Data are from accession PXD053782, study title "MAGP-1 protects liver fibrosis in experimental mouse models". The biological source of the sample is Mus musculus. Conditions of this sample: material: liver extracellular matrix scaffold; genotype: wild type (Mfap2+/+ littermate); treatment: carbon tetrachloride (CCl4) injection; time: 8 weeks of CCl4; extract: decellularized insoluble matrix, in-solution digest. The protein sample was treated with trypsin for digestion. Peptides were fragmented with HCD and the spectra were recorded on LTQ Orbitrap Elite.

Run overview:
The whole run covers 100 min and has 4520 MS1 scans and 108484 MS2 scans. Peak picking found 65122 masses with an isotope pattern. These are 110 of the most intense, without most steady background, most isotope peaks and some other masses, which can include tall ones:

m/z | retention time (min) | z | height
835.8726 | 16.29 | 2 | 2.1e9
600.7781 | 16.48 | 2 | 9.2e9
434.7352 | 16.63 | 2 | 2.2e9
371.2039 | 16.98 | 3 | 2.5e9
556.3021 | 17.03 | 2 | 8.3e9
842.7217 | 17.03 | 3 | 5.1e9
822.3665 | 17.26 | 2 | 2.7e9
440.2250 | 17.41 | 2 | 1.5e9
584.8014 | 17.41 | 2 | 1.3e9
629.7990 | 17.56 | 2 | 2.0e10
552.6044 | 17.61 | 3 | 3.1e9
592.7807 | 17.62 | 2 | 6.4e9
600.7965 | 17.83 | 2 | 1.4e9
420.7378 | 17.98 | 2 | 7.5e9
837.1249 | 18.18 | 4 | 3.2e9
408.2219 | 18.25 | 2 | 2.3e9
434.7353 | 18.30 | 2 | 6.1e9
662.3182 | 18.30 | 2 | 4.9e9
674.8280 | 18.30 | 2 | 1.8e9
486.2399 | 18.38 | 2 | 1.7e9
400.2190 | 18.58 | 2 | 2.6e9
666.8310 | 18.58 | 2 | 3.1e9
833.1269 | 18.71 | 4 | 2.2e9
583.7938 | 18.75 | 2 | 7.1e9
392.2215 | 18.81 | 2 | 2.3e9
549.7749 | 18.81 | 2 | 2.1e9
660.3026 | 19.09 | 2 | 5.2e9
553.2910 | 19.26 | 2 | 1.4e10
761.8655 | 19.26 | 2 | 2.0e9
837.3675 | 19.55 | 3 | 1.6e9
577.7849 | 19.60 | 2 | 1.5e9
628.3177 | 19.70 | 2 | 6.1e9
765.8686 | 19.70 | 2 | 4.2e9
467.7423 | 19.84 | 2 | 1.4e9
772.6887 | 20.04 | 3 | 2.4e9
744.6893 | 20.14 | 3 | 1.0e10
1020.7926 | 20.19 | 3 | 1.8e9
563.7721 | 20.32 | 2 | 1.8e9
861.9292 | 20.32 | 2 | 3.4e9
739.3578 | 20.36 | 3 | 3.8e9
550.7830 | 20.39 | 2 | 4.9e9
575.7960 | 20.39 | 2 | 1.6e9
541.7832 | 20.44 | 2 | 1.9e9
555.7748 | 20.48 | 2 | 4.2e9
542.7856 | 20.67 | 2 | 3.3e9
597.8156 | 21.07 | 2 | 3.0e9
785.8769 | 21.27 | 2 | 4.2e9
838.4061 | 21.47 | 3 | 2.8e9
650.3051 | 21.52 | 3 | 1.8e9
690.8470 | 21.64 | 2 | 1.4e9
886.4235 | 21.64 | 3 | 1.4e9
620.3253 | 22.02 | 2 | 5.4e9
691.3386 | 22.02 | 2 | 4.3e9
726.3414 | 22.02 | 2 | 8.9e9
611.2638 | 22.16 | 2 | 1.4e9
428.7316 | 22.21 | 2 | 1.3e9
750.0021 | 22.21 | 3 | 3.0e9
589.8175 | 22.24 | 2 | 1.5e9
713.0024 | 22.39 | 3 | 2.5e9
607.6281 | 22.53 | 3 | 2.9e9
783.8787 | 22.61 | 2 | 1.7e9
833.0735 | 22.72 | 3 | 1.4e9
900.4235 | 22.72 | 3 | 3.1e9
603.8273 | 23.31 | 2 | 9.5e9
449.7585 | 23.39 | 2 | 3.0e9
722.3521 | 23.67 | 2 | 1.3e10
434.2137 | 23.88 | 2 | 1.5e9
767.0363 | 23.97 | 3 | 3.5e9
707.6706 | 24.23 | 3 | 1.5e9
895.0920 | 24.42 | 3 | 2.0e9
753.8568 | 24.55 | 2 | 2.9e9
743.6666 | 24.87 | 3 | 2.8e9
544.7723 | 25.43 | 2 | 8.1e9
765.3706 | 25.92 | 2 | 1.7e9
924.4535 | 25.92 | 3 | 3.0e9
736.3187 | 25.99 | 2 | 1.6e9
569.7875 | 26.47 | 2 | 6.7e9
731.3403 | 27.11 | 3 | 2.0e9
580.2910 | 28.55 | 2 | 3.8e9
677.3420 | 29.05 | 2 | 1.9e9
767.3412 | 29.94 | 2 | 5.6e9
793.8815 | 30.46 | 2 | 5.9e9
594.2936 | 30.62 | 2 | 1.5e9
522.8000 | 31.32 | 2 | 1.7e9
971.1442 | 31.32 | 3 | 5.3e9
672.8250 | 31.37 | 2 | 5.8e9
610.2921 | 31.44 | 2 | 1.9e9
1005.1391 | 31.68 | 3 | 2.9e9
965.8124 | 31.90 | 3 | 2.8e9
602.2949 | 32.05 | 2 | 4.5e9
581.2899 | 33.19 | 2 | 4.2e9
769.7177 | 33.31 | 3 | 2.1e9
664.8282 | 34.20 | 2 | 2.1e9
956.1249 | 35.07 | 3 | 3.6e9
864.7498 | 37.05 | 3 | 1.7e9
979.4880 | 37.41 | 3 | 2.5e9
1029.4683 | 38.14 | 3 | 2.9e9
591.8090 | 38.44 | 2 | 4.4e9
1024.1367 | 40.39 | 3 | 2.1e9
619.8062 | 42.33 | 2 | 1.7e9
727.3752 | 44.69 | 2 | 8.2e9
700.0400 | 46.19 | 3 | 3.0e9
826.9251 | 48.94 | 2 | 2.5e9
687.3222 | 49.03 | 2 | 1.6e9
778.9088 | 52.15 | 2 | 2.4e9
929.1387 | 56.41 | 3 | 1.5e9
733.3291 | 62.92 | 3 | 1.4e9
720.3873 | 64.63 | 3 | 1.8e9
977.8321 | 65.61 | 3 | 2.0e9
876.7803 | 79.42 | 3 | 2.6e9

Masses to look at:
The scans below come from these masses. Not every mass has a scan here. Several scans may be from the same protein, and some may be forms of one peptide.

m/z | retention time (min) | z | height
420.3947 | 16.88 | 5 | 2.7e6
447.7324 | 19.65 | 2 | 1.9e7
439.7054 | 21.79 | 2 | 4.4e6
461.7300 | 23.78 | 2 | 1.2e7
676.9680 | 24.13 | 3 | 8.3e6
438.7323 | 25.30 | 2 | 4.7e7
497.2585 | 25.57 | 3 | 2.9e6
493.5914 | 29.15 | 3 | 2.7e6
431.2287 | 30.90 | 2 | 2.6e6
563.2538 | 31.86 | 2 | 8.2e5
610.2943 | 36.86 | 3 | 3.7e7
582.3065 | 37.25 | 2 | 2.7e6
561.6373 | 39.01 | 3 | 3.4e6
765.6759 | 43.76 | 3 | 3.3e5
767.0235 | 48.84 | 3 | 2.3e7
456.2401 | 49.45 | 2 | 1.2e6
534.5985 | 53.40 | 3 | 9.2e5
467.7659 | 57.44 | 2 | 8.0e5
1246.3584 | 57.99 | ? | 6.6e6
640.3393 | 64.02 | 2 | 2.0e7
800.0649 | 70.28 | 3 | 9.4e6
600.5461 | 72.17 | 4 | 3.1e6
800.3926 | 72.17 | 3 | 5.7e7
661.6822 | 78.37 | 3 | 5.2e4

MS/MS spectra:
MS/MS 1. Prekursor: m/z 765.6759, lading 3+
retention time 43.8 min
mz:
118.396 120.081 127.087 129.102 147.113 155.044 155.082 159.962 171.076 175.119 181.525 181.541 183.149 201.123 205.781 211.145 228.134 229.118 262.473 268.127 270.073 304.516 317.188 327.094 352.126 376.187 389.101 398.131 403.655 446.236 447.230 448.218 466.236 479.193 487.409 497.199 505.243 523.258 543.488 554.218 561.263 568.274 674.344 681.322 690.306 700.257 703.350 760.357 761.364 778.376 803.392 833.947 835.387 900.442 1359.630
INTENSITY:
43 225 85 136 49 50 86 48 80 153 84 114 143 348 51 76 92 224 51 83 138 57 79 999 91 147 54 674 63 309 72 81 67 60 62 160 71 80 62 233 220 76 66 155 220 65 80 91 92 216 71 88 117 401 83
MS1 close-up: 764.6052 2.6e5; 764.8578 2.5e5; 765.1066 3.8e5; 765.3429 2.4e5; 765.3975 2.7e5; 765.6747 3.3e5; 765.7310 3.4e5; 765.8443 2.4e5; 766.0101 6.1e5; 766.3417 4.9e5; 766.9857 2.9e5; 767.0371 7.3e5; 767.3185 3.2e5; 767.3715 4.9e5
Peptide candidates: {"DIFAMDDKSENEPIEN(+0.98)EAAR": "99%"}
Peaks accounted for: 120.081 -> imm(F); 175.119 -> y1; 201.123 -> a2; 229.118 -> b2; 376.187 -> b3; 446.236 -> y4; 561.263 -> y5; 690.306 -> y6; 803.392 -> y7; 900.442 -> y8

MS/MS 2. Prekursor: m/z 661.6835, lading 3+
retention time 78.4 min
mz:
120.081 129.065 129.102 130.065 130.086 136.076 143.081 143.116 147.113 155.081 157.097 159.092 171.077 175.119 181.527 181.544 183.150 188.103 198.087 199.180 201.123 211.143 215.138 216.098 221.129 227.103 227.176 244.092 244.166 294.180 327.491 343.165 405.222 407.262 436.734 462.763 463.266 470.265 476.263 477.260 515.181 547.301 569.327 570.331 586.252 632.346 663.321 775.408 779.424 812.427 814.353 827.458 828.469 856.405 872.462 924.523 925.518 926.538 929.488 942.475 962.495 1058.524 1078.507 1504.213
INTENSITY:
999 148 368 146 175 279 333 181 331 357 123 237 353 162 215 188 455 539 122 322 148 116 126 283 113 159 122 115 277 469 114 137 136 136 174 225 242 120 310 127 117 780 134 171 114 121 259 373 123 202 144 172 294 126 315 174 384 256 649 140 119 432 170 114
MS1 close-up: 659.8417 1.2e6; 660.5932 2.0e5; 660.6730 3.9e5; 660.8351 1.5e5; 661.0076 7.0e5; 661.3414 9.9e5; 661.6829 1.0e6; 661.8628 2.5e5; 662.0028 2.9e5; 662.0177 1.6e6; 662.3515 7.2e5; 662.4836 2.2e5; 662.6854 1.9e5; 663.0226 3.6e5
Peptide candidates: {"LIQDVWGIEGPIDAAFT(-18.01)R": "90%"}
Peaks accounted for: 120.081 -> imm(F); 159.092 -> imm(W); 175.119 -> y1; 199.180 -> a2; 227.176 -> b2; 405.222 -> y3; 436.734 -> y8^2+; 470.265 -> b4; 476.263 -> y4; 547.301 -> y5; 569.327 -> b5; 775.408 -> y7; 812.427 -> b7; 872.462 -> y8; 925.518 -> b8; 929.488 -> y9; 1058.524 -> y10

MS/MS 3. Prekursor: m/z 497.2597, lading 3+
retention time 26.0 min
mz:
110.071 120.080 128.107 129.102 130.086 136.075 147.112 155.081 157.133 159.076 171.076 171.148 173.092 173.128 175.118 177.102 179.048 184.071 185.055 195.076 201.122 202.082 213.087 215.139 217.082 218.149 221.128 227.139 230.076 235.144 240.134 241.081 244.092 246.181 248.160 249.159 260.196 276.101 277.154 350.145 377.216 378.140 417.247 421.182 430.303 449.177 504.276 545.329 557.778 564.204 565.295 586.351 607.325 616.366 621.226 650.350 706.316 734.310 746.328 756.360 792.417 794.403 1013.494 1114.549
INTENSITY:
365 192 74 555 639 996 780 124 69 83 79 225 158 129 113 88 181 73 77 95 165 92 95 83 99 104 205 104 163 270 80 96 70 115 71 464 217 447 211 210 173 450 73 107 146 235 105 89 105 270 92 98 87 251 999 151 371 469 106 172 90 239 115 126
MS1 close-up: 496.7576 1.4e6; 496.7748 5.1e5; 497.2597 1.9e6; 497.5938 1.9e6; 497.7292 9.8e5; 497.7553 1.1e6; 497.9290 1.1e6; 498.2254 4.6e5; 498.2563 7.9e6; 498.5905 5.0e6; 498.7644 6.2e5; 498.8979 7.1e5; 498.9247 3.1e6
Peptide candidates: {"IYVTGSLS(+27.99)HSAQAK": "85%"}
Peaks accounted for: 110.071 -> imm(H); 129.102 -> y1-H2O; 130.086 -> y1-NH3; 136.075 -> imm(Y); 147.112 -> y1; 201.122 -> y2-NH3; 218.149 -> y2; 249.159 -> a2; 277.154 -> b2; 417.247 -> y4; 504.276 -> y5; 557.778 -> y11^2+; 756.360 -> y7; 1013.494 -> y10; 1114.549 -> y11

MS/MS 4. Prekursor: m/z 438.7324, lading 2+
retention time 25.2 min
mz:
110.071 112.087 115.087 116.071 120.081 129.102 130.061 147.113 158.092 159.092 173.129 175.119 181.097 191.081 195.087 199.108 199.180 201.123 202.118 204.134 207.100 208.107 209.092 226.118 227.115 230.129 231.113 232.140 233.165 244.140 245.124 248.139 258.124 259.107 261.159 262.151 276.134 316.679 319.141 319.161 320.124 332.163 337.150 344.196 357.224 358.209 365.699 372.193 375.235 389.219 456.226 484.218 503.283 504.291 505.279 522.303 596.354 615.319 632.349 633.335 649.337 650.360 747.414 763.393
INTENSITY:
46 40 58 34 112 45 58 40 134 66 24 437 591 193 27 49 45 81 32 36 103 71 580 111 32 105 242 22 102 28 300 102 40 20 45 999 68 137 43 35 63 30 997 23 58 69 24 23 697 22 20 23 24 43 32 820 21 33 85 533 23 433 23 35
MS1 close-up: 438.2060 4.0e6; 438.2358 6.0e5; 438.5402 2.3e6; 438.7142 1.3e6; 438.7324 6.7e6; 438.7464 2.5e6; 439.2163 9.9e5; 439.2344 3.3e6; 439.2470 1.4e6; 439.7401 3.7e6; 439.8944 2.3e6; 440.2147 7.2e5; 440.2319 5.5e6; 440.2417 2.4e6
Peptide candidates: {"EPQFISR": "99%"}
Peaks accounted for: 112.087 -> imm(R-NH3); 120.081 -> imm(F); 158.092 -> y1-NH3; 173.129 -> int. IS-CO; 175.119 -> y1; 199.108 -> a2; 201.123 -> int. IS; 209.092 -> b2-H2O; 226.118 -> int. PQ; 233.165 -> int. FI-CO; 244.140 -> y2-H2O; 245.124 -> y2-NH3; 248.139 -> int. QF-CO; 261.159 -> int. FI; 262.151 -> y2; 276.134 -> int. QF; 316.679 -> y5-H2O^2+; 337.150 -> b3-H2O; 357.224 -> y3-H2O; 358.209 -> y3-NH3; 365.699 -> y6-NH3^2+; 375.235 -> y3; 389.219 -> int. QFI; 484.218 -> b4-H2O; 504.291 -> y4-H2O; 505.279 -> y4-NH3; 522.303 -> y4; 615.319 -> b5; 632.349 -> y5-H2O; 633.335 -> y5-NH3; 650.360 -> y5; 747.414 -> y6

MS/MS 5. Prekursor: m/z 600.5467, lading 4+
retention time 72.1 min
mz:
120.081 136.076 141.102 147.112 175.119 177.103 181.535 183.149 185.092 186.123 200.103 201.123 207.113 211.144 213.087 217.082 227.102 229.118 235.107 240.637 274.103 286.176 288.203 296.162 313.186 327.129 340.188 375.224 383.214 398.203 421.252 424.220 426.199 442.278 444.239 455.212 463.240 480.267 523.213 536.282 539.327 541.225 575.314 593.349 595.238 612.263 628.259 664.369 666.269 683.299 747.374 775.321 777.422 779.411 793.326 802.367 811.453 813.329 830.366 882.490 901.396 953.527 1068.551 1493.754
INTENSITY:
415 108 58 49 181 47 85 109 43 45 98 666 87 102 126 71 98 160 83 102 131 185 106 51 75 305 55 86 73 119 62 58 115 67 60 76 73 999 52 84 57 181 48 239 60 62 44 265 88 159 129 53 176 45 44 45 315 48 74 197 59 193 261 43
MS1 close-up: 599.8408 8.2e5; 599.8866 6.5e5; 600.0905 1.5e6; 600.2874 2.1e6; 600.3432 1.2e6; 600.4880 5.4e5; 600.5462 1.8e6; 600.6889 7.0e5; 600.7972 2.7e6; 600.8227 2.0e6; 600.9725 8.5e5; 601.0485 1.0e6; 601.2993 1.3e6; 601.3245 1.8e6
Peptide candidates: {"N(+0.98)ISEGFSGIPDNVDAAFALPAHR": "95%"}
Peaks accounted for: 120.081 -> imm(F); 175.119 -> y1; 183.149 -> int. IP-CO; 185.092 -> int. PD-CO; 201.123 -> a2; 207.113 -> int. FS-CO; 211.144 -> int. IP; 213.087 -> int. PD; 217.082 -> int. SE; 229.118 -> b2; 235.107 -> int. FS; 240.637 -> y4^2+; 274.103 -> int. SEG; 327.129 -> int. PDN; 383.214 -> y3; 426.199 -> int. PDNV; 463.240 -> y4-NH3; 480.267 -> y4; 536.282 -> y15^3+; 541.225 -> int. PDNVD; 575.314 -> y11-H2O^2+; 593.349 -> y5; 612.263 -> int. PDNVDA; 747.374 -> y14^2+; 775.321 -> b8-H2O; 793.326 -> b8; 811.453 -> y7; 882.490 -> y8; 953.527 -> y9; 1068.551 -> y10; 1493.754 -> y14

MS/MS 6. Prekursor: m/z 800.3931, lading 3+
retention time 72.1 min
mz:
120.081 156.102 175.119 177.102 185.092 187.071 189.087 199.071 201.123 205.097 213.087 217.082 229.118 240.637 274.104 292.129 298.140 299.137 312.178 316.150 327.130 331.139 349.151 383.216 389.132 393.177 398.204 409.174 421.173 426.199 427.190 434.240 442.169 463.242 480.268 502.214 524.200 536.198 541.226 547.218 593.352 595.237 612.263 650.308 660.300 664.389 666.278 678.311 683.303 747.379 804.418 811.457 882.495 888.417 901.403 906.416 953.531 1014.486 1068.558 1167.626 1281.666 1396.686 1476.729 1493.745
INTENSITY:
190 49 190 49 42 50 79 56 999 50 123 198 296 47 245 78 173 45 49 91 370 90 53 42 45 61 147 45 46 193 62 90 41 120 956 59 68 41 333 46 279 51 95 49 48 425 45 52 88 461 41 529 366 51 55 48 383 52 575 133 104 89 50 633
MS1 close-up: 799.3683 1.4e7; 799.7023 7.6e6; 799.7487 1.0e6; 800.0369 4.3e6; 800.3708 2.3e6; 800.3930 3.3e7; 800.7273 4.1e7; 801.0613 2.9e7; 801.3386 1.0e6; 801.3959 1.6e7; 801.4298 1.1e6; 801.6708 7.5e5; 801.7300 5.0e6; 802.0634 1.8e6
Same neutral mass as scan 5, at another charge and at about the same time. Recurring here: that scan's y4^2+, y5, y7, y8, y9, y10, y14 and y14^2+.
Peptide candidates: {"N(+0.98)ISEGFSGIPDNVDAAFALPAHR": "98%"}
Peaks accounted for: 120.081 -> imm(F); 175.119 -> y1; 177.102 -> int. GF-CO; 185.092 -> int. PD-CO; 187.071 -> int. EG; 189.087 -> int. SE-CO; 199.071 -> int. SE-H2O; 201.123 -> a2; 205.097 -> int. GF; 213.087 -> int. PD; 217.082 -> int. SE; 229.118 -> b2; 240.637 -> y4^2+; 274.104 -> int. SEG; 292.129 -> int. GFS; 298.140 -> b3-H2O; 312.178 -> y2; 316.150 -> b3; 327.130 -> int. PDN; 349.151 -> int. GFSG; 383.216 -> y3; 421.173 -> int. SEGF; 426.199 -> int. PDNV; 463.242 -> y4-NH3; 480.268 -> y4; 502.214 -> b5; 541.226 -> int. PDNVD; 593.352 -> y5; 612.263 -> int. PDNVDA; 664.389 -> y6; 747.379 -> y14^2+; 811.457 -> y7; 882.495 -> y8; 888.417 -> b9-H2O; 906.416 -> b9; 953.531 -> y9; 1068.558 -> y10; 1167.626 -> y11; 1281.666 -> y12; 1396.686 -> y13; 1476.729 -> y14-NH3; 1493.745 -> y14

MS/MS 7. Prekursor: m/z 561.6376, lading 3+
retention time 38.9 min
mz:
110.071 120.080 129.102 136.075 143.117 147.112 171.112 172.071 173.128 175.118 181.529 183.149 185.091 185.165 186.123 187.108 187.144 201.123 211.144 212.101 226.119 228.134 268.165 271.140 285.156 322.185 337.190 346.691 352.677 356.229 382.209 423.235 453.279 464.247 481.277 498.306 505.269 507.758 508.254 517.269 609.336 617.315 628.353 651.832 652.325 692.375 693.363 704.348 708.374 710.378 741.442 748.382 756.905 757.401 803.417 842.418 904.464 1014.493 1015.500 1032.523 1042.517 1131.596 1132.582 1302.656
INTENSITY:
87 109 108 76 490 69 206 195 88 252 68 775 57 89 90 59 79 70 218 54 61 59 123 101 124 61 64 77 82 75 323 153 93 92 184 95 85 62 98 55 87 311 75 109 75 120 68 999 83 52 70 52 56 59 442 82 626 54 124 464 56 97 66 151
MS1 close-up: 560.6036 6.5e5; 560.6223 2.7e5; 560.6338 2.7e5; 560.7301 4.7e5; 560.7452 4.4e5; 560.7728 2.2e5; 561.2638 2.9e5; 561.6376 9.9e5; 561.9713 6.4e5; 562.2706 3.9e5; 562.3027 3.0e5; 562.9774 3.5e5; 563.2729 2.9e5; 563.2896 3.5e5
Peptide candidates: {"AVPLGNVQTVSGHTFR": "99%"}
Peaks accounted for: 110.071 -> imm(H); 120.080 -> imm(F); 143.117 -> a2; 171.112 -> b2; 172.071 -> int. GN; 173.128 -> int. TV-CO; 175.118 -> y1; 183.149 -> int. PL-CO; 187.108 -> int. VS; 201.123 -> int. TV; 211.144 -> int. PL; 228.134 -> int. VQ; 268.165 -> b3; 271.140 -> int. GNV; 285.156 -> int. LGN; 322.185 -> y2; 352.677 -> y6^2+; 382.209 -> int. PLGN; 423.235 -> y3; 481.277 -> int. PLGNV; 507.758 -> y9-H2O^2+; 508.254 -> y9-NH3^2+; 609.336 -> int. PLGNVQ; 617.315 -> y5; 651.832 -> y12^2+; 704.348 -> y6; 708.374 -> y13^2+; 748.382 -> y14-NH3^2+; 756.905 -> y14^2+; 757.401 -> y14^2+ iso1; 803.417 -> y7; 904.464 -> y8; 1015.500 -> y9-NH3; 1032.523 -> y9; 1131.596 -> y10; 1302.656 -> y12

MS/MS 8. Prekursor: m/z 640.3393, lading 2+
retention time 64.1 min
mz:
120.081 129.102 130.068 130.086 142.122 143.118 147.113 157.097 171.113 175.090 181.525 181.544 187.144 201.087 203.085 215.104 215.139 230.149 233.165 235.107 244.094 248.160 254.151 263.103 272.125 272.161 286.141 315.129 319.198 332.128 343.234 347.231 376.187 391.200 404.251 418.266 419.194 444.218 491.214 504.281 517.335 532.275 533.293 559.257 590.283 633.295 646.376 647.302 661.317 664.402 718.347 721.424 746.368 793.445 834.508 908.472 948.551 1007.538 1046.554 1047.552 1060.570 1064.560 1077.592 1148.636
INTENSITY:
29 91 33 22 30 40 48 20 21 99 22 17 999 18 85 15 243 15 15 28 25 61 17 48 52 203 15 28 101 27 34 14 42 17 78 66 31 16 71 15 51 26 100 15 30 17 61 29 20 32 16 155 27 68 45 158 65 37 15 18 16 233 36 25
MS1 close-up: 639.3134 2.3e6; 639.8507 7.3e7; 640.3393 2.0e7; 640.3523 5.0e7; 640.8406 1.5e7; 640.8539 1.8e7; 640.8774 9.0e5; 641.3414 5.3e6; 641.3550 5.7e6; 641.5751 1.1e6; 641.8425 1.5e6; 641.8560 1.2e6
Peptide candidates: {"MAENLGFLGSLK": "99%"}
Peaks accounted for: 120.081 -> imm(F); 129.102 -> y1-H2O; 130.086 -> y1-NH3; 147.113 -> y1; 175.090 -> a2; 203.085 -> b2; 315.129 -> int. AEN; 332.128 -> b3; 347.231 -> y3; 404.251 -> y4; 517.335 -> y5; 559.257 -> b5; 664.402 -> y6; 721.424 -> y7; 834.508 -> y8; 948.551 -> y9; 1060.570 -> y10-NH3; 1077.592 -> y10; 1148.636 -> y11
Likely interfering peptide: TLGVDFIDVATK, charge 2, m/z 639.85; its peaks: 215.139 -> b2; 248.160 -> y2; 272.161 -> b3; 319.198 -> y3; 418.266 -> y4; 533.293 -> y5; 646.376 -> y6; 793.445 -> y7; 908.472 -> y8; 1007.538 -> y9; 1064.560 -> y10

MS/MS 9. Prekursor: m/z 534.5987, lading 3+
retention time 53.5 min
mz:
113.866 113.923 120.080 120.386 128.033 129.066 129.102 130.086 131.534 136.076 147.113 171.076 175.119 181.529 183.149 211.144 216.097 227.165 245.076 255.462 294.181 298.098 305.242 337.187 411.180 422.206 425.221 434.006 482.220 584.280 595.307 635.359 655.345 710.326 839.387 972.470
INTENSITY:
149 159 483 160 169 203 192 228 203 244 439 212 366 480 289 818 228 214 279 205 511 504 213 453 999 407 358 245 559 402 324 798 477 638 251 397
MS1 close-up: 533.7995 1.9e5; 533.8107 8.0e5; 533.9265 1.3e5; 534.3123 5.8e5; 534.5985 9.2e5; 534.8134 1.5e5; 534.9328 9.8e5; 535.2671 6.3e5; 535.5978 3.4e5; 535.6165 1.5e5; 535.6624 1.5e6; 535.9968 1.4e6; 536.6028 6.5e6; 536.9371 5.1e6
Peptide candidates: {"C(+57.02)HLAIDEQPLMFK": "99%"}
Peaks accounted for: 120.080 -> imm(F); 129.102 -> y1-H2O; 130.086 -> y1-NH3; 147.113 -> y1; 183.149 -> int. PL-CO; 211.144 -> int. PL; 245.076 -> int. DE; 294.181 -> y2; 298.098 -> b2; 411.180 -> b3; 425.221 -> y3; 482.220 -> b4; 595.307 -> b5; 635.359 -> y5; 710.326 -> b6

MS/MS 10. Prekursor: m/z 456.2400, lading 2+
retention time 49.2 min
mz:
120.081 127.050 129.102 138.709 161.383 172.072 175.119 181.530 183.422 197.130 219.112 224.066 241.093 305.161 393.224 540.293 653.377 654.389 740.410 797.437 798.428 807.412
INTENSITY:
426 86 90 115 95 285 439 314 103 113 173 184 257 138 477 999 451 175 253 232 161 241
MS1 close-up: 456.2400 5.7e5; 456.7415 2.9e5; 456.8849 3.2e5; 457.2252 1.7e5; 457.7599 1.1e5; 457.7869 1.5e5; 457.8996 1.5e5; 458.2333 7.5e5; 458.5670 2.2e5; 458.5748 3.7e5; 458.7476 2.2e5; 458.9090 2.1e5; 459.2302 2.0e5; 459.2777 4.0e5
Peptide candidates: {"NGSLFAFR": "99%"}
Peaks accounted for: 120.081 -> imm(F); 172.072 -> b2; 175.119 -> y1; 219.112 -> int. FA; 241.093 -> b3-H2O; 305.161 -> y2-NH3; 393.224 -> y3; 540.293 -> y4; 653.377 -> y5; 740.410 -> y6; 797.437 -> y7

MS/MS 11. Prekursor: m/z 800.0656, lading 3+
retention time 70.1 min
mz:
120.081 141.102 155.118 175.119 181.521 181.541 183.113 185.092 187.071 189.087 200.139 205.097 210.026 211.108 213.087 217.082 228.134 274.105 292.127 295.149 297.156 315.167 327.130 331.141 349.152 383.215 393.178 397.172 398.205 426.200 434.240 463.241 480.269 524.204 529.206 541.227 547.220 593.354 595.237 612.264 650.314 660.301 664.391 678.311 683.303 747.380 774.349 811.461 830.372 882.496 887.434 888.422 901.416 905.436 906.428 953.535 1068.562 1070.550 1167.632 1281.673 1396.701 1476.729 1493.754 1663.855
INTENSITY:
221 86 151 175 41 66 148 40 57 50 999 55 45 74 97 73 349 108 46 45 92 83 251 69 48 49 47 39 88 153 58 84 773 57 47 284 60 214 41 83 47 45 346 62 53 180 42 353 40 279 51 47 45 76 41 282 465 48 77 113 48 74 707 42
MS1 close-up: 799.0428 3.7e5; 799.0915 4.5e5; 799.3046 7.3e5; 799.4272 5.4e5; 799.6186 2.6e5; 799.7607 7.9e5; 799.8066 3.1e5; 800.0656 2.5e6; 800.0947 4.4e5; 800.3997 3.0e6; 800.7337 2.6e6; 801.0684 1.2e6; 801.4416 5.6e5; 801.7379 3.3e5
Against scan 6, this peptide measures about 0.98 Da lighter. Recurring here: scan 6's y8, y9, y10, y11, y12, y13, y14 and y14^2+. Moved by the same mass: that scan's b2 to 228.134, b3 to 315.167, b9 to 905.436.
Peptide candidates: {"NISEGFSGIPDNVDAAFALPAHR": "99%"}
Peaks accounted for: 120.081 -> imm(F); 175.119 -> y1; 185.092 -> int. PD-CO; 187.071 -> int. EG; 189.087 -> int. SE-CO; 200.139 -> a2; 205.097 -> int. GF; 211.108 -> b2-NH3; 213.087 -> int. PD; 217.082 -> int. SE; 228.134 -> b2; 274.105 -> int. SEG; 295.149 -> y2-NH3; 297.156 -> b3-H2O; 315.167 -> b3; 327.130 -> int. PDN; 349.152 -> int. GFSG; 383.215 -> y3; 426.200 -> b4-H2O; 463.241 -> y4-NH3; 480.269 -> y4; 541.227 -> int. PDNVD; 593.354 -> y5; 612.264 -> int. PDNVDA; 664.391 -> y6; 747.380 -> y14^2+; 774.349 -> b8-H2O; 811.461 -> y7; 882.496 -> y8; 887.434 -> b9-H2O; 905.436 -> b9; 953.535 -> y9; 1068.562 -> y10; 1167.632 -> y11; 1281.673 -> y12; 1396.701 -> y13; 1476.729 -> y14-NH3; 1493.754 -> y14; 1663.855 -> y16

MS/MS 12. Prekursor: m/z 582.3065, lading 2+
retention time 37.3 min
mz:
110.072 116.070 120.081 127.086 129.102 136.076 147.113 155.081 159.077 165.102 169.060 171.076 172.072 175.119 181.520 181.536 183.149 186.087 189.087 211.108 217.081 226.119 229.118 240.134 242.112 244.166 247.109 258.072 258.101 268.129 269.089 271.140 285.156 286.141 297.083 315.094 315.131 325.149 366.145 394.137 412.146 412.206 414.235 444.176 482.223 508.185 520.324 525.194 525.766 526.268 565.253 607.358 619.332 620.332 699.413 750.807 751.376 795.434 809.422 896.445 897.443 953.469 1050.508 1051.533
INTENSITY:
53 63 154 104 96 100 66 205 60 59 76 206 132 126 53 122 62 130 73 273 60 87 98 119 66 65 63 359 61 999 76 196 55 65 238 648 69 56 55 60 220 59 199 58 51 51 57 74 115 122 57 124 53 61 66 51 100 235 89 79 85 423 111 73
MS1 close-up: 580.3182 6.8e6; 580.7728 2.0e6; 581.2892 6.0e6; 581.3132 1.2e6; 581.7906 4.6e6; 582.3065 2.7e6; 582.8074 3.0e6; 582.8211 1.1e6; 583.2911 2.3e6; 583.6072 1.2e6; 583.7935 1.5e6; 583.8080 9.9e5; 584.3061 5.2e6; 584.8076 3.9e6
Peptide candidates: {"LPGSSDSVVFR": "99%"}
Peaks accounted for: 120.081 -> imm(F); 175.119 -> y1; 183.149 -> a2; 520.324 -> y4; 525.766 -> y10^2+; 526.268 -> y10^2+ iso1; 607.358 -> y5; 809.422 -> y7; 896.445 -> y8; 897.443 -> y8 iso1; 953.469 -> y9

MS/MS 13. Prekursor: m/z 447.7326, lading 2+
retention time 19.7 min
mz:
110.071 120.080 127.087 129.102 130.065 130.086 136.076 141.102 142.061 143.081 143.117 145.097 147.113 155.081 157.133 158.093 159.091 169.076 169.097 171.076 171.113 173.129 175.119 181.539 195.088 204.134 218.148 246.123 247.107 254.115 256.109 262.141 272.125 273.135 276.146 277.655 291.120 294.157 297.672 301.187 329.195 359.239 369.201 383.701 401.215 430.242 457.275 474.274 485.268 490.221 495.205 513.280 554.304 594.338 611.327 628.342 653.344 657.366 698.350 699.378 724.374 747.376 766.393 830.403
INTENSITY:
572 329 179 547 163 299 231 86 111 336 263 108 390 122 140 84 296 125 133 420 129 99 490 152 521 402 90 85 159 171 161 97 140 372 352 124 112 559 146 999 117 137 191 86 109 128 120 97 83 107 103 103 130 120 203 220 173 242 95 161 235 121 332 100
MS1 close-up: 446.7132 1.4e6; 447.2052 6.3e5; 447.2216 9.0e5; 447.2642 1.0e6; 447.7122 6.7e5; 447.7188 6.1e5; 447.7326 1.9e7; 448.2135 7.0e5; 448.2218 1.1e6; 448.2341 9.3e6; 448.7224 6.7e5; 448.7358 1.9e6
Peptide candidates: {"NWHGVPGK": "99%"}
Peaks accounted for: 110.071 -> imm(H); 129.102 -> y1-H2O; 130.086 -> y1-NH3; 147.113 -> y1; 159.091 -> imm(W); 204.134 -> y2; 273.135 -> a2; 294.157 -> int. HGV; 297.672 -> y6^2+; 301.187 -> y3; 457.275 -> y5; 495.205 -> b4; 594.338 -> y6

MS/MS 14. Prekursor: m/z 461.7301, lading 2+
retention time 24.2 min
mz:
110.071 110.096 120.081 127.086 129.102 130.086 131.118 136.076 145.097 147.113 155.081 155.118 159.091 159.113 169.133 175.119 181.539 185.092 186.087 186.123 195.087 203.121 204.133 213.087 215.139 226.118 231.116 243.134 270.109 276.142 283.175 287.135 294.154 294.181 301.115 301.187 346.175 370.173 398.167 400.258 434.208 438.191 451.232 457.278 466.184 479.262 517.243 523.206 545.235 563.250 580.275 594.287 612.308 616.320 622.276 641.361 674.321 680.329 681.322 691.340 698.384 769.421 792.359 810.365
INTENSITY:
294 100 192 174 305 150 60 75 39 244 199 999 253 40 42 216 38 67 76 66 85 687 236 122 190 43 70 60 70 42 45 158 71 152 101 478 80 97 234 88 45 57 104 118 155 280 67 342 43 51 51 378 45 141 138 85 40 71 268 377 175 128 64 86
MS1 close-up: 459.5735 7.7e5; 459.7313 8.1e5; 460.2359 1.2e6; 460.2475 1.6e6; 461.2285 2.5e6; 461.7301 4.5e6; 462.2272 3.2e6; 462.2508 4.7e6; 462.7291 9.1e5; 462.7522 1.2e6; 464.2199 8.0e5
Compared with scan 13, the neutral mass is about 28.00 Da heavier. Shared peaks include scan 13's y1, y2, y3 and y5. Moved by the same mass: scan 13's b4 to 523.206.
Peptide candidates: {"(+27.99)-NWHGVPGK": "85%"}
Peaks accounted for: 110.071 -> imm(H); 129.102 -> y1-H2O; 130.086 -> y1-NH3; 147.113 -> y1; 159.091 -> imm(W); 186.123 -> y2-H2O; 204.133 -> y2; 283.175 -> y3-H2O; 301.187 -> y3; 400.258 -> y4; 438.191 -> a3; 457.278 -> y5; 466.184 -> b3; 523.206 -> b4; 622.276 -> b5

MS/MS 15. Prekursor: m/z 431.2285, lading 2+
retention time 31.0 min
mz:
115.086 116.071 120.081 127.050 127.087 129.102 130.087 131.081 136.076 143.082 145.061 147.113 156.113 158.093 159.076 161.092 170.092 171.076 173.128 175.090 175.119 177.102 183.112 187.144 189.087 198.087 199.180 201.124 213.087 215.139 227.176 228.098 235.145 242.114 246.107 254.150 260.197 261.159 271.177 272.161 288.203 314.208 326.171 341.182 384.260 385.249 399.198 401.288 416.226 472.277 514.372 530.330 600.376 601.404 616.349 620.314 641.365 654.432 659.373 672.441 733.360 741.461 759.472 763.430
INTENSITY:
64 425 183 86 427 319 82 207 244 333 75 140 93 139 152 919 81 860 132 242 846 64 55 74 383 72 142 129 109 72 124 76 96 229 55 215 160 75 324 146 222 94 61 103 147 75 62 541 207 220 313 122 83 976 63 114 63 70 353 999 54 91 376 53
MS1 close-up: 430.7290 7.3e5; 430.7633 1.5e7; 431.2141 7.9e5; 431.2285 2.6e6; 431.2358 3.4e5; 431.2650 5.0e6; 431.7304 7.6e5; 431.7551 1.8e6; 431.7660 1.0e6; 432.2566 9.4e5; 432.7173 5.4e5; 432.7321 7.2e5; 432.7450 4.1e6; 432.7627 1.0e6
Peptide candidates: {"AMEEILR": "90%", "AMEELLR": "10%"}
Peaks accounted for (top candidate): 158.093 -> y1-NH3; 175.090 -> a2; 175.119 -> y1; 271.177 -> y2-NH3; 288.203 -> y2; 384.260 -> y3-NH3; 401.288 -> y3; 530.330 -> y4; 641.365 -> y5-H2O; 659.373 -> y5
Likely interfering peptide: TSASIILR, charge 2, m/z 430.76; its peaks: 189.087 -> b2; 514.372 -> y4; 601.404 -> y5; 672.441 -> y6; 759.472 -> y7

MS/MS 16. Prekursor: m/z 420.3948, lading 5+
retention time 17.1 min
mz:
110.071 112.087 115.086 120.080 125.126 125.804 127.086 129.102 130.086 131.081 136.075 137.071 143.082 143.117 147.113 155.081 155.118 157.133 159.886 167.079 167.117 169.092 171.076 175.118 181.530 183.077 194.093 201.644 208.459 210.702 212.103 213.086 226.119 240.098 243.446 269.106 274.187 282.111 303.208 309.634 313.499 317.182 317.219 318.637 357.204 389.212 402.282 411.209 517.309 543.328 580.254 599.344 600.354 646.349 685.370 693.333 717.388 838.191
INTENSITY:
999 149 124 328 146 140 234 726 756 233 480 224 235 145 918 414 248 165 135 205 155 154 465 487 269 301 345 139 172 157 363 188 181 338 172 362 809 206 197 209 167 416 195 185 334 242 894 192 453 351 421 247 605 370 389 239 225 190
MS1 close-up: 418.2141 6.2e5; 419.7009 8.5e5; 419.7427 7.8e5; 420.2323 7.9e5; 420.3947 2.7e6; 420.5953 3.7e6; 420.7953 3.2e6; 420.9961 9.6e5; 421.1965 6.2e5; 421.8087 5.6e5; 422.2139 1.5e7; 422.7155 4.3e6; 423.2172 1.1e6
Peptide candidates: {"VMHTQC(+57.02)HSTPDSAEDVRK": "90%"}
Peaks accounted for: 110.071 -> imm(H); 112.087 -> imm(R-NH3); 129.102 -> y1-H2O; 130.086 -> y1-NH3; 147.113 -> y1; 201.644 -> y3^2+; 402.282 -> y3; 517.309 -> y4; 580.254 -> b5-NH3; 646.349 -> y5; 717.388 -> y6

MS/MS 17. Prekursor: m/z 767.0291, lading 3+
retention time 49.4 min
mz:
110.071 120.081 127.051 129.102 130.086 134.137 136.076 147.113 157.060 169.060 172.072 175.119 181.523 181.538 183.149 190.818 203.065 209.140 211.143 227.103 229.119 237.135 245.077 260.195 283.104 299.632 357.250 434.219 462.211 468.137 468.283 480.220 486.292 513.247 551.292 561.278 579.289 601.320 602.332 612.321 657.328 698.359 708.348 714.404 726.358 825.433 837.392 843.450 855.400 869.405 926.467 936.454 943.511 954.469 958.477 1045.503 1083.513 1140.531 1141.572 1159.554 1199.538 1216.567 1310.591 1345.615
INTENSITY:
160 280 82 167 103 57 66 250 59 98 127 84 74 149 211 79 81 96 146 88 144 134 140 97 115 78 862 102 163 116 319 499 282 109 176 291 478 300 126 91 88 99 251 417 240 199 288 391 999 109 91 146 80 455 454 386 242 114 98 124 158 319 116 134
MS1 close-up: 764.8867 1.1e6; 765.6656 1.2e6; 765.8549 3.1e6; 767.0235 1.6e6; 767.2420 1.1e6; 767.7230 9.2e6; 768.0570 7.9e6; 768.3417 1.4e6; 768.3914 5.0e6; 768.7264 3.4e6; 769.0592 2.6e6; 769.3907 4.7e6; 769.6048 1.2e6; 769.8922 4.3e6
Peptide candidates: {"ENVHVFEVEGNSDELDEPIK": "99%"}
Peaks accounted for: 110.071 -> imm(H); 120.081 -> imm(F); 129.102 -> y1-H2O; 130.086 -> y1-NH3; 147.113 -> y1; 172.072 -> int. GN; 183.149 -> int. PI-CO; 203.065 -> int. SD; 209.140 -> int. VH-CO; 211.143 -> int. PI; 227.103 -> int. EP; 229.119 -> int. EV; 237.135 -> int. VH; 245.077 -> int. DE; 260.195 -> y2; 357.250 -> y3; 462.211 -> b4-H2O; 468.283 -> y4-H2O; 480.220 -> b4; 486.292 -> y4; 513.247 -> int. HVFE; 551.292 -> a5; 561.278 -> b5-H2O; 579.289 -> b5; 601.320 -> y5; 698.359 -> a6; 708.348 -> b6-H2O; 714.404 -> y6; 726.358 -> b6; 825.433 -> y7-H2O; 837.392 -> b7-H2O; 843.450 -> y7; 855.400 -> b7; 936.454 -> b8-H2O; 954.469 -> b8; 958.477 -> y8; 1045.503 -> y9; 1083.513 -> b9; 1140.531 -> b10; 1159.554 -> y10; 1199.538 -> y11-NH3; 1216.567 -> y11; 1345.615 -> y12

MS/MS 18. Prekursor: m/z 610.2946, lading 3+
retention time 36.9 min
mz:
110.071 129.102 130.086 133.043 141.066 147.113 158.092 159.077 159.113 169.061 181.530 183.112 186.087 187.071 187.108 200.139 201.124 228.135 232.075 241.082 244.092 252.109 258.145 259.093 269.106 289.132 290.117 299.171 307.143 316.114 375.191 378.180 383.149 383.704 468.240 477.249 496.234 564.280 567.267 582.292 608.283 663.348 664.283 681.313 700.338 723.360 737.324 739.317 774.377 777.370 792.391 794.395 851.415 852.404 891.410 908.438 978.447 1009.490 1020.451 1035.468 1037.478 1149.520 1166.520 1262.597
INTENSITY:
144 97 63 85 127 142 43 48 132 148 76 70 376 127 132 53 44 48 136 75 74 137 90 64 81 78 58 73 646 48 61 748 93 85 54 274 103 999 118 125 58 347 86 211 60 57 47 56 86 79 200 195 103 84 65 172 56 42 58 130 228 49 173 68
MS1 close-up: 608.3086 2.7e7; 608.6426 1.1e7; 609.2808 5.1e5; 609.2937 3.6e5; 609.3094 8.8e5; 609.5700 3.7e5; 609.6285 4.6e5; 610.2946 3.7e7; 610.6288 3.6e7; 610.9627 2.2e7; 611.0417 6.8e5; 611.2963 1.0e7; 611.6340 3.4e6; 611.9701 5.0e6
Peptide candidates: {"ANLMHNLGGEEVSVAC(+57.02)K": "99%"}
Peaks accounted for: 110.071 -> imm(H); 129.102 -> y1-H2O; 130.086 -> y1-NH3; 133.043 -> imm(C(cam)); 147.113 -> y1; 158.092 -> a2; 159.077 -> int. GE-CO; 159.113 -> int. VS-CO; 169.061 -> b2-NH3; 186.087 -> b2; 187.071 -> int. GE; 187.108 -> int. VS; 200.139 -> int. NL-CO; 228.135 -> int. NL; 232.075 -> int. AC(+57.02); 241.082 -> int. EE-H2O; 244.092 -> int. GGE; 252.109 -> int. HN; 258.145 -> int. SVA; 259.093 -> int. EE; 269.106 -> int. MH; 289.132 -> y2-H2O; 290.117 -> y2-NH3; 299.171 -> b3; 307.143 -> y2; 316.114 -> int. GEE; 378.180 -> y3; 383.149 -> int. MHN; 477.249 -> y4; 496.234 -> int. NLMH; 564.280 -> y5; 567.267 -> b5; 663.348 -> y6; 664.283 -> b6-NH3; 681.313 -> b6; 700.338 -> y13^2+; 774.377 -> y7-H2O; 777.370 -> b7-NH3; 792.391 -> y7; 794.395 -> b7; 851.415 -> b8; 891.410 -> b9-NH3; 908.438 -> b9; 978.447 -> y9; 1009.490 -> a10; 1020.451 -> b10-NH3; 1035.468 -> y10; 1037.478 -> b10; 1166.520 -> b11; 1262.597 -> y12

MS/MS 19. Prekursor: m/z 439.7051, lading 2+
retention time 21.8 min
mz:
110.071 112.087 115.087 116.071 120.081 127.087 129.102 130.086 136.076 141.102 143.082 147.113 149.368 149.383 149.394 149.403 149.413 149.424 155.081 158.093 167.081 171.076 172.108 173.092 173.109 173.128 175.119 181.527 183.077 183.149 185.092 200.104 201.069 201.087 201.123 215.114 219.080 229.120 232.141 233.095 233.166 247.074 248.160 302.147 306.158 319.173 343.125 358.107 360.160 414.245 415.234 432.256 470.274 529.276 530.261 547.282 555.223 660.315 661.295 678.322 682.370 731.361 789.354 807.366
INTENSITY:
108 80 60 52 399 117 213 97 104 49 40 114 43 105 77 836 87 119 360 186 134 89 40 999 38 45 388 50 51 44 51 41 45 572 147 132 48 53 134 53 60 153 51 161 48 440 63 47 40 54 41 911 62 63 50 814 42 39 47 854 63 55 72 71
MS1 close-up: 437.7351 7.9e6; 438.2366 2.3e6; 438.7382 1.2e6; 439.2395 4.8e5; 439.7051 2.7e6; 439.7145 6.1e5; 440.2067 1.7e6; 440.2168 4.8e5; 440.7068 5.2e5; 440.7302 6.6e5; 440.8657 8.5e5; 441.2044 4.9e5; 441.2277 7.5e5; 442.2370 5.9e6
Peptide candidates: {"AEMDLSGR": "99%"}
Peaks accounted for: 112.087 -> imm(R-NH3); 158.093 -> y1-NH3; 173.092 -> a2; 173.128 -> int. LS-CO; 175.119 -> y1; 183.077 -> b2-H2O; 201.087 -> b2; 201.123 -> int. LS; 215.114 -> y2-NH3; 219.080 -> int. MD-CO; 229.120 -> int. DL; 232.141 -> y2; 247.074 -> int. MD; 302.147 -> y3-NH3; 319.173 -> y3; 360.160 -> int. MDL; 414.245 -> y4-H2O; 415.234 -> y4-NH3; 432.256 -> y4; 529.276 -> y5-H2O; 530.261 -> y5-NH3; 547.282 -> y5; 660.315 -> y6-H2O; 661.295 -> y6-NH3; 678.322 -> y6; 789.354 -> y7-H2O; 807.366 -> y7

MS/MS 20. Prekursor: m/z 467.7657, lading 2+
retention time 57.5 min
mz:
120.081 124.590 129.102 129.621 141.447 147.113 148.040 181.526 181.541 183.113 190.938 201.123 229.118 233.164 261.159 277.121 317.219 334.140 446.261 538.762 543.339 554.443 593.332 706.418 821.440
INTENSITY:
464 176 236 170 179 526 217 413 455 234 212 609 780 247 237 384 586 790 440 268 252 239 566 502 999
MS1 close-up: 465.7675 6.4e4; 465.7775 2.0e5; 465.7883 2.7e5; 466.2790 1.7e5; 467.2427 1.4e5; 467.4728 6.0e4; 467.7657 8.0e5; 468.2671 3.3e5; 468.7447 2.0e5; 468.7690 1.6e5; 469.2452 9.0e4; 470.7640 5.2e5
Peptide candidates: {"IDIFEGIK": "99%"}
Peaks accounted for: 120.081 -> imm(F); 129.102 -> y1-H2O; 147.113 -> y1; 201.123 -> a2; 229.118 -> b2; 233.164 -> int. IF-CO; 261.159 -> int. IF; 317.219 -> y3; 334.140 -> int. FEG; 446.261 -> y4; 593.332 -> y5; 706.418 -> y6; 821.440 -> y7

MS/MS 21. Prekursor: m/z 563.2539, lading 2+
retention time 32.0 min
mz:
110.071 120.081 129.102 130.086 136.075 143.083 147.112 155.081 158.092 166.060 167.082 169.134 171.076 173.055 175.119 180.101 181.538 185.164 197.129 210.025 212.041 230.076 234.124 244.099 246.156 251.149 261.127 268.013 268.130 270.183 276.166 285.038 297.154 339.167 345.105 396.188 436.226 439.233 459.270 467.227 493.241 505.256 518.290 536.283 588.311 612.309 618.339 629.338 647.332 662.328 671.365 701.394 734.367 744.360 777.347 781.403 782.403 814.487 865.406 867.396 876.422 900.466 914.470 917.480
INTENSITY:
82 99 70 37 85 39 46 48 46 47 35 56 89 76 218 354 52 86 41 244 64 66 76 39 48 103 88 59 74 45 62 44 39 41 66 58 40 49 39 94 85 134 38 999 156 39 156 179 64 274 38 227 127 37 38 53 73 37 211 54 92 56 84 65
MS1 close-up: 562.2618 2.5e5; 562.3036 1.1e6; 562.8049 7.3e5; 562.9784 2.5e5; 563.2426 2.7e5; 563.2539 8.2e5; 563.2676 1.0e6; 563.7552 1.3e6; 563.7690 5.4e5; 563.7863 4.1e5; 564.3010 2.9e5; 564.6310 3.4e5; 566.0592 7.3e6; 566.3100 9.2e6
Peptide candidates: {"DGGDYLC(+57.02)VAR": "90%"}
Peaks accounted for: 136.075 -> imm(Y); 158.092 -> y1-NH3; 173.055 -> b2; 175.119 -> y1; 230.076 -> b3; 246.156 -> y2; 345.105 -> b4; 505.256 -> y4; 618.339 -> y5; 781.403 -> y6

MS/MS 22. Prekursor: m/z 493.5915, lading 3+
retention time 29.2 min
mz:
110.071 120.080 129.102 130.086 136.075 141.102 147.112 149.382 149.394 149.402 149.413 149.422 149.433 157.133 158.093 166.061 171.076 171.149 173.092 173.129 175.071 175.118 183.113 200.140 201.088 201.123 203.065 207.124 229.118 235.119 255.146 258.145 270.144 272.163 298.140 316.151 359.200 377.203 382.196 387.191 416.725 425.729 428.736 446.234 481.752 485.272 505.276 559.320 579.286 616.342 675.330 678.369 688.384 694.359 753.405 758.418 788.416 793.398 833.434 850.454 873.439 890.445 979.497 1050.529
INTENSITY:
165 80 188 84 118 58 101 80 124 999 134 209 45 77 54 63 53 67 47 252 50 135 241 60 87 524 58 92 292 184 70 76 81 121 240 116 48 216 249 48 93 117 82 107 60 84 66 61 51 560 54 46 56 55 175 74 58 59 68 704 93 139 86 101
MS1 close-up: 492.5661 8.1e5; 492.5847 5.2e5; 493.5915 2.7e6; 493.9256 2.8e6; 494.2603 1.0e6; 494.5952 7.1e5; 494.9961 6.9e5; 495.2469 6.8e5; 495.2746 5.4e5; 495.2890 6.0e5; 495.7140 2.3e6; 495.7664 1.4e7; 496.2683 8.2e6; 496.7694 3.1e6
Peptide candidates: {"LDSLAEPHGLSSPR": "99%"}
Peaks accounted for: 110.071 -> imm(H); 158.093 -> y1-NH3; 173.092 -> int. AE-CO; 175.071 -> int. SS; 175.118 -> y1; 201.088 -> int. AE; 201.123 -> a2; 203.065 -> int. DS; 207.124 -> int. PH-CO; 229.118 -> b2; 235.119 -> int. PH; 255.146 -> y2-NH3; 258.145 -> int. GLS; 298.140 -> b3-H2O; 316.151 -> b3; 359.200 -> y3; 377.203 -> y7^2+; 416.725 -> y8-H2O^2+; 425.729 -> y8^2+; 446.234 -> y4; 559.320 -> y5; 579.286 -> int. PHGLSS; 616.342 -> y6; 753.405 -> y7; 833.434 -> y8-NH3; 850.454 -> y8; 979.497 -> y9; 1050.529 -> y10

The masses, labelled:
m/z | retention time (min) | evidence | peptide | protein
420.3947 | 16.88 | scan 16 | VMHTQC(+57.02)HSTPDSAEDVRK | Ahsg
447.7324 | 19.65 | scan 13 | NWHGVPGK | Vtn (or a close relative)
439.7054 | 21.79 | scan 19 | AEMDLSGR | F13a1
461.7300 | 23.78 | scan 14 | (+27.99)-NWHGVPGK | Vtn (or a close relative)
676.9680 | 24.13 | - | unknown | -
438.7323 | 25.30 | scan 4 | EPQFISR | Vtn
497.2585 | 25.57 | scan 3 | IYVTGSLS(+27.99)HSAQAK | Vtn
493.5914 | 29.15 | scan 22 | LDSLAEPHGLSSPR | Arhgef5
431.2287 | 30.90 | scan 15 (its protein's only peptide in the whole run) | AMEEILR | Rabgap1l (or a close relative) (rests on one peptide)
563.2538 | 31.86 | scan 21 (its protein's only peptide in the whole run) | DGGDYLC(+57.02)VAR | Igsf10 (rests on one peptide)
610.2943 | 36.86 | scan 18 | ANLMHNLGGEEVSVAC(+57.02)K | Ahsg
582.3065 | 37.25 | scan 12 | LPGSSDSVVFR | Arhgef5
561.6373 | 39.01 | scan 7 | AVPLGNVQTVSGHTFR | Sepsecs
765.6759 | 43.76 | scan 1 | DIFAMDDKSENEPIEN(+0.98)EAAR | Suclg2
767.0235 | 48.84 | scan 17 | ENVHVFEVEGNSDELDEPIK | Thnsl2
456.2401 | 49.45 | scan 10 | NGSLFAFR | Vtn
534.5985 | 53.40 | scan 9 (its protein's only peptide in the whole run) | C(+57.02)HLAIDEQPLMFK | Lims2 (rests on one peptide)
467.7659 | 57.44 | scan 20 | IDIFEGIK | Suclg2
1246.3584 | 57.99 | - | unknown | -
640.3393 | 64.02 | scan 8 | MAENLGFLGSLK | Suclg2
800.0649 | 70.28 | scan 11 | NISEGFSGIPDNVDAAFALPAHR | Vtn
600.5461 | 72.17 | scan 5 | N(+0.98)ISEGFSGIPDNVDAAFALPAHR | Vtn
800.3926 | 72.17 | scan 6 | N(+0.98)ISEGFSGIPDNVDAAFALPAHR | Vtn
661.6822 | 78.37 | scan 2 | LIQDVWGIEGPIDAAFT(-18.01)R | Vtn

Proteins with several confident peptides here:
- Scans 1, 8 and 20: 3 peptides of Succinate--CoA ligase [GDP-forming] subunit beta, mitochondrial (Suclg2, Q9Z2I8). These scans cover residues 194-201, 208-219 and 273-292 of its 433 residues.
- Scans 2, 3, 4, 5, 6, 10, 11, 13 and 14: 6 peptides of Vitronectin (Vtn, P29788). These scans cover residues 168-175, 194-211, 241-263, 330-344 and 353-366 of its 478 residues. 1 of the peptides could also come from a close relative.
- Scans 12 and 22: 2 peptides of Rho guanine nucleotide exchange factor 5 (Arhgef5, E9Q7D5). These scans cover residues 1046-1056 and 1099-1112 of its 1581 residues.
- Scans 16 and 18: 2 peptides of Alpha-2-HS-glycoprotein (Ahsg, P29699). These scans cover residues 127-144 and 232-248 of its 345 residues.